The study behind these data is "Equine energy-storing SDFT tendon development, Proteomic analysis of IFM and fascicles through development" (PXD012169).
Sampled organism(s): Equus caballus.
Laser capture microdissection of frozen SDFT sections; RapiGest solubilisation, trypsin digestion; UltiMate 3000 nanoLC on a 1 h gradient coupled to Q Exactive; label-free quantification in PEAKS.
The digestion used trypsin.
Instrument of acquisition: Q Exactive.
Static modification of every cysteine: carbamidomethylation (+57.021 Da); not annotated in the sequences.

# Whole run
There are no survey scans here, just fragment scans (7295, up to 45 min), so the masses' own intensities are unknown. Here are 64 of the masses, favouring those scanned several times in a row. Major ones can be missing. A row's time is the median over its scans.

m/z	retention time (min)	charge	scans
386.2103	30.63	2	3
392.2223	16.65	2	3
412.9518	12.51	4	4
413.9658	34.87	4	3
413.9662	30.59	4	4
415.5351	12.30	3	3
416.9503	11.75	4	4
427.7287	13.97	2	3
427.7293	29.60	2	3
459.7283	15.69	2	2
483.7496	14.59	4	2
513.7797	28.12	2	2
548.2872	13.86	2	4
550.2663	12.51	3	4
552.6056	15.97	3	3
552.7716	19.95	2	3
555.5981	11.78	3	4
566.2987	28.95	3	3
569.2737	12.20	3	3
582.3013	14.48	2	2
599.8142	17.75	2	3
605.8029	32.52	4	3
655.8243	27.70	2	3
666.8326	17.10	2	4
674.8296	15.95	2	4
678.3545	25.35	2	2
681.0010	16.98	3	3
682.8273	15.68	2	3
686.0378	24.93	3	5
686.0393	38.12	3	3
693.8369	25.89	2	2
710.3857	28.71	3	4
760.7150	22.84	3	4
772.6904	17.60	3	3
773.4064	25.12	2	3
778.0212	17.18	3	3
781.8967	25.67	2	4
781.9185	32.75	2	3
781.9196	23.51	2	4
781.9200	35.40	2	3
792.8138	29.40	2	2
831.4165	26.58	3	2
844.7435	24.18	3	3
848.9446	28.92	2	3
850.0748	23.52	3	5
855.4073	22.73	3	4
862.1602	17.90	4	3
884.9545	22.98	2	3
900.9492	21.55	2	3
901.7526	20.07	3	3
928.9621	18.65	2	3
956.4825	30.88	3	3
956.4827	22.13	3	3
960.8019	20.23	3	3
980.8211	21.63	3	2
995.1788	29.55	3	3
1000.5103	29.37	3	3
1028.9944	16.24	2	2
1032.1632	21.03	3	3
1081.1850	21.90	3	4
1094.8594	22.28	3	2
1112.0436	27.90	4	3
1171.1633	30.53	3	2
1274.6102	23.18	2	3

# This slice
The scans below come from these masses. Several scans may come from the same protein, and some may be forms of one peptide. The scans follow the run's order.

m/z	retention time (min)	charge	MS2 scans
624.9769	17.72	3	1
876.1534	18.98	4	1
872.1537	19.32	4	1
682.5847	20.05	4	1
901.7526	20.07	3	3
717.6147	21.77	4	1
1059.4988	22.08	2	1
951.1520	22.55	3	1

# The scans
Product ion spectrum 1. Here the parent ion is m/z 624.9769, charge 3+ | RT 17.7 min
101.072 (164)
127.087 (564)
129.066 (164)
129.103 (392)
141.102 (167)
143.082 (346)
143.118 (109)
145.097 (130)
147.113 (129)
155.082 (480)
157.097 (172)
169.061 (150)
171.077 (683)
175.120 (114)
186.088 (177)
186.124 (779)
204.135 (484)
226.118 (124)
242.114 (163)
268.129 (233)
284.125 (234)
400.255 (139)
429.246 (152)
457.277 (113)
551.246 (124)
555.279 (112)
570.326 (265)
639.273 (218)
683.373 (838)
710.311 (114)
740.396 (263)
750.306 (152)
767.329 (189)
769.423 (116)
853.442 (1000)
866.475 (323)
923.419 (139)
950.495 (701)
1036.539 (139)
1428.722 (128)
Peptide candidates:
1. VGPP(+15.99)GP(+15.99)SGNAGPP(+15.99)GP(+15.99)P(+15.99)GPVGK [35%]
2. VGP(+15.99)P(+15.99)GPSGNAGPP(+15.99)GP(+15.99)P(+15.99)GPVGK [35%]
Protein: Collagen type I alpha 1 chain (COL1A1, A0A9L0RB71), if the peptide is right
Annotation, taking the likeliest candidate: 147.113 is y1; 204.135 is y2; 400.255 is y4; 457.277 is y5; 570.326 is y6; 683.373 is y7; 740.396 is y8; 853.442 is y9; 950.495 is y10; 157.097 is b2; 923.419 is b11; 186.124 is y2-H2O; 129.103 is a2; 101.072 is AG-CO internal; 127.087 is GP-CO internal; 129.066 is AG internal; 143.082 is P(+15.99)G-CO internal; 155.082 is GP internal; 171.077 is P(+15.99)G internal; 186.088 is NA internal; 226.118 is AGP internal; 268.129 is GPP(+15.99) internal; 284.125 is P(+15.99)GP(+15.99) internal; 551.246 is PP(+15.99)GP(+15.99)P(+15.99)G internal

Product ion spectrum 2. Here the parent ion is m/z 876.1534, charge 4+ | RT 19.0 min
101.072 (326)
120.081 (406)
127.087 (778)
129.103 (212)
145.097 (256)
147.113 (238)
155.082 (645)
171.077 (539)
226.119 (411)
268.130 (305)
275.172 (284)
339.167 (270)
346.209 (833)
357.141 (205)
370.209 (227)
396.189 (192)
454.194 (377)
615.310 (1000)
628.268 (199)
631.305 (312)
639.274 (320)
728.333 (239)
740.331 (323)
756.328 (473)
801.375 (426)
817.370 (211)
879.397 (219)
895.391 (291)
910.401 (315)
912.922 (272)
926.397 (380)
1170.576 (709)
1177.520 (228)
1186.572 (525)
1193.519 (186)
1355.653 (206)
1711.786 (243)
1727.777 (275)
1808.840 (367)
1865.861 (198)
Peptide candidates: unassigned

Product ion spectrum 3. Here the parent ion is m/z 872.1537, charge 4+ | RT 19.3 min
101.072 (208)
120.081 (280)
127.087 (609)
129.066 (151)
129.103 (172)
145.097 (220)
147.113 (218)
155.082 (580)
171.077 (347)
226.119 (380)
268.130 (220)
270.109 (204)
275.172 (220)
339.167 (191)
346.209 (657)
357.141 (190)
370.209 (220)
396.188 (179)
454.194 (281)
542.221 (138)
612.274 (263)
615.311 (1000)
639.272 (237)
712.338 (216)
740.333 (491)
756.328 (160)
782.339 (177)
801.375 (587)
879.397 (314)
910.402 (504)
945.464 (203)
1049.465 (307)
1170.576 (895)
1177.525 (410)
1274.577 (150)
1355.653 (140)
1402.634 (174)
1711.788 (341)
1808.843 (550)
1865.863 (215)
Peptide candidates: unidentified

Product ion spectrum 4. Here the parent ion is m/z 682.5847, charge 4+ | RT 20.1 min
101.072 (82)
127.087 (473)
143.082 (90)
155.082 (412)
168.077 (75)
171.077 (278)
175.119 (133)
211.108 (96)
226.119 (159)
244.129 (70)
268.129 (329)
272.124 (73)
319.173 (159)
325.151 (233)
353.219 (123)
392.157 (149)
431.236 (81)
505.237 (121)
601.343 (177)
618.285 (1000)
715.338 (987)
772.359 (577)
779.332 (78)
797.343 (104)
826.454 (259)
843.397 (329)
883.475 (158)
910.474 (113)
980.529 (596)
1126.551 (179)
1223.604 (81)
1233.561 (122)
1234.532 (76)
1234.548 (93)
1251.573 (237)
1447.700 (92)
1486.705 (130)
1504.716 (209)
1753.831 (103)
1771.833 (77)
Peptide candidates:
1. QGPSGASGERGPP(+15.99)GPVGPP(+15.99)GLAGPP(+15.99)GESGR [35%]
Protein: Collagen type I alpha 1 chain (COL1A1, A0A9L0RB71), if the peptide is right
Annotation: 175.119 is y1; 319.173 is y3; 505.237 is y5; 618.285 is y6; 715.338 is y7; 772.359 is y8; 843.397 is y9; 1126.551 is y12; 1223.604 is y13; 1251.573 is b14; 1447.700 is b16; 1504.716 is b17; 1771.833 is b20; 168.077 is b2-H2O; 1233.561 is b14-H2O; 1234.548 is b14-NH3; 1486.705 is b17-H2O; 1753.831 is b20-H2O; 101.072 is a1; 127.087 is GP-CO internal; 143.082 is P(+15.99)G-CO internal; 155.082 is GP internal; 171.077 is P(+15.99)G internal; 211.108 is PP(+15.99) internal; 226.119 is AGP internal; 268.129 is GPP(+15.99) internal; 325.151 is GPP(+15.99)G internal

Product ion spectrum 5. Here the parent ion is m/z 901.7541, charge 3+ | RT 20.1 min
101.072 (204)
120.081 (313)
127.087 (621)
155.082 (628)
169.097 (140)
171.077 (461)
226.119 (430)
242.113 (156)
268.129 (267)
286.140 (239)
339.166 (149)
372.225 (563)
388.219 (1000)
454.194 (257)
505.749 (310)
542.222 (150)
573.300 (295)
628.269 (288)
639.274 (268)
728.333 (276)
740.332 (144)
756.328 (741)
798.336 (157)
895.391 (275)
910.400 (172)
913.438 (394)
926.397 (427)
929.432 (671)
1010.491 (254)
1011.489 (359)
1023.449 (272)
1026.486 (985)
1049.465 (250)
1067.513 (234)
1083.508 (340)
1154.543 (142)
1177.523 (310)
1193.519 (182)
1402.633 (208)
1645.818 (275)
Peptide candidates:
1. GAP(+15.99)GDRGEP(+15.99)GPPGPAGFAGPP(+15.99)GADGQP(+15.99)GAK [30%]
Protein: Collagen type I alpha 1 chain (COL1A1, A0A9L0RB71), if the peptide is right
Annotation: 388.219 is y4; 573.300 is y6; 929.432 is y10; 1026.486 is y11; 1083.508 is y12; 1154.543 is y13; 242.113 is b3; 756.328 is b8; 926.397 is b10; 1023.449 is b11; 1177.523 is b13; 1402.633 is b16; 101.072 is a2; 728.333 is a8; 127.087 is GP-CO internal; 155.082 is GP internal; 169.097 is PA internal; 171.077 is P(+15.99)G internal; 226.119 is GPA internal; 268.129 is P(+15.99)GP internal; 339.166 is AGPP(+15.99) internal; 454.194 is PP(+15.99)GAD internal; 542.222 is P(+15.99)GADGQ internal; 628.269 is P(+15.99)GDRGE internal; 120.081 is imm(F)

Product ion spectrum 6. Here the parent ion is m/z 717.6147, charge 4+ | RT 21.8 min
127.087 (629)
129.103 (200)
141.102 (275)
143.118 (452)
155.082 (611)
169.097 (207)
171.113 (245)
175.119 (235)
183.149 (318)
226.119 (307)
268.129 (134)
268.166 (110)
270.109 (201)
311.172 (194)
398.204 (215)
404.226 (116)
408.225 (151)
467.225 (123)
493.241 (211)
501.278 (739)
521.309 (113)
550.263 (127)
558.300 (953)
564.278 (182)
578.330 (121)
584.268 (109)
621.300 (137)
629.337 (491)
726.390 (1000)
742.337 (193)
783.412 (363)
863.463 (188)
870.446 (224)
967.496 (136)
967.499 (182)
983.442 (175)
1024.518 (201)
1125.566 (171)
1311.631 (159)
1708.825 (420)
Peptide candidates:
1. GLTGPIGPP(+15.99)GPAGAPGDKGETGPSGPAGPTGAR [30%]
Protein: Collagen type I alpha 1 chain (COL1A1, A0A9L0RB71), if the peptide is right
Annotation: 175.119 is y1; 404.226 is y4; 501.278 is y5; 558.300 is y6; 629.337 is y7; 726.390 is y8; 783.412 is y9; 870.446 is y10; 967.496 is y11; 1024.518 is y12; 1125.566 is y13; 1311.631 is y15; 1708.825 is y19; 171.113 is b2; 863.463 is b10; 311.172 is b4-H2O; 408.225 is b5-H2O; 521.309 is b6-H2O; 578.330 is b7-H2O; 143.118 is a2; 127.087 is GP-CO internal; 141.102 is PA-CO internal; 155.082 is GP internal; 169.097 is PA internal; 226.119 is GPA internal; 268.129 is GPP(+15.99) internal; 268.166 is GPI internal; 270.109 is PGD internal; 398.204 is PGDK internal; 467.225 is P(+15.99)GPAGA internal; 493.241 is PP(+15.99)GPAG internal; 584.268 is PGDKGE internal

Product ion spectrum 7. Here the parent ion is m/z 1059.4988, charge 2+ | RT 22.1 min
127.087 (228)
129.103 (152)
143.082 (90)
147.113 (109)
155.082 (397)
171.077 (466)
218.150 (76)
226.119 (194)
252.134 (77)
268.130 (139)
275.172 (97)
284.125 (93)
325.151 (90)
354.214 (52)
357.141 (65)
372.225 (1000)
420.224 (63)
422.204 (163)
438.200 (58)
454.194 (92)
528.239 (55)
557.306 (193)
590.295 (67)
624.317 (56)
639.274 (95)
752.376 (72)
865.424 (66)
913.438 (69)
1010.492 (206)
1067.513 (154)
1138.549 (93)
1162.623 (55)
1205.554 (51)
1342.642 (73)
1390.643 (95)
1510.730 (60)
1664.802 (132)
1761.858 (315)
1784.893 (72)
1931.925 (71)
Peptide candidates:
1. GEP(+15.99)GPPGPAGFAGPP(+15.99)GADGQPGAK [65%]
Protein: Collagen type I alpha 1 chain (COL1A1, A0A9L0RB71), if the peptide is right
Annotation: 147.113 is y1; 218.150 is y2; 275.172 is y3; 372.225 is y4; 557.306 is y6; 913.438 is y10; 1010.492 is y11; 1067.513 is y12; 1138.549 is y13; 1342.642 is y15; 1510.730 is y17; 1664.802 is y19; 1761.858 is y20; 1931.925 is y22; 357.141 is b4; 454.194 is b5; 1205.554 is b14; 129.103 is y1-H2O; 354.214 is y4-H2O; 127.087 is GP-CO internal; 143.082 is P(+15.99)G-CO internal; 155.082 is GP internal; 171.077 is P(+15.99)G internal; 226.119 is QP internal; 252.134 is GPP internal; 268.130 is P(+15.99)GP internal; 325.151 is GPP(+15.99)G internal; 420.224 is PPGPA internal; 422.204 is P(+15.99)GPPG internal

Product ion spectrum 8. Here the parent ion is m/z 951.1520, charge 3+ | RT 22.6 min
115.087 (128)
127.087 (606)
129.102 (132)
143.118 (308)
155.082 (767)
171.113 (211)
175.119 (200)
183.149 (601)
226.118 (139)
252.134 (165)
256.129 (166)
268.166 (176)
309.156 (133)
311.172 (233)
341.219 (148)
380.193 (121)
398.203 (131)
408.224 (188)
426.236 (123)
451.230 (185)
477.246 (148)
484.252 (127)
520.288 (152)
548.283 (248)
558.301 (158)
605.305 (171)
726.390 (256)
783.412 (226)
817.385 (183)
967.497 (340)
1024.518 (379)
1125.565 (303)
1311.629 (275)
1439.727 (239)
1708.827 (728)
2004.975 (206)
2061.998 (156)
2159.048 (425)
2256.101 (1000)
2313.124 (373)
Peptide candidates:
1. GLTGPIGPPGPAGAPGDKGETGPSGPAGPTGAR [99%]
Protein: Collagen type I alpha 1 chain (COL1A1, A0A9L0RB71)
Annotation: 175.119 is y1; 558.301 is y6; 726.390 is y8; 783.412 is y9; 967.497 is y11; 484.252 is y11++; 1024.518 is y12; 1125.565 is y13; 1311.629 is y15; 1439.727 is y16; 1708.827 is y19; 2004.975 is y23; 2061.998 is y24; 2159.048 is y25; 2256.101 is y26; 2313.124 is y27; 171.113 is b2; 426.236 is b5; 311.172 is b4-H2O; 408.224 is b5-H2O; 143.118 is a2; 127.087 is GP-CO internal; 155.082 is GP internal; 226.118 is GPA internal; 252.134 is GPP internal; 256.129 is TGP internal; 268.166 is GPI internal; 309.156 is GPPG internal; 380.193 is PGPAG internal; 398.203 is PGDK internal; 451.230 is PGPAGA internal; 477.246 is PPGPAG internal

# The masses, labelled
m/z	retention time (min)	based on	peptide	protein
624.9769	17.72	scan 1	VGPP(+15.99)GP(+15.99)SGNAGPP(+15.99)GP(+15.99)P(+15.99)GPVGK (only a guess)	COL1A1, if the peptide is right
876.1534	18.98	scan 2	no label	-
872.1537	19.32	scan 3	no label	-
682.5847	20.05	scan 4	QGPSGASGERGPP(+15.99)GPVGPP(+15.99)GLAGPP(+15.99)GESGR (only a guess)	COL1A1, if the peptide is right
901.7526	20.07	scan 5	GAP(+15.99)GDRGEP(+15.99)GPPGPAGFAGPP(+15.99)GADGQP(+15.99)GAK (only a guess)	COL1A1, if the peptide is right
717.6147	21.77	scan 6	GLTGPIGPP(+15.99)GPAGAPGDKGETGPSGPAGPTGAR (only a guess)	COL1A1, if the peptide is right
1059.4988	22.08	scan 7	GEP(+15.99)GPPGPAGFAGPP(+15.99)GADGQPGAK (uncertain)	COL1A1, if the peptide is right
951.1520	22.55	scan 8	GLTGPIGPPGPAGAPGDKGETGPSGPAGPTGAR	COL1A1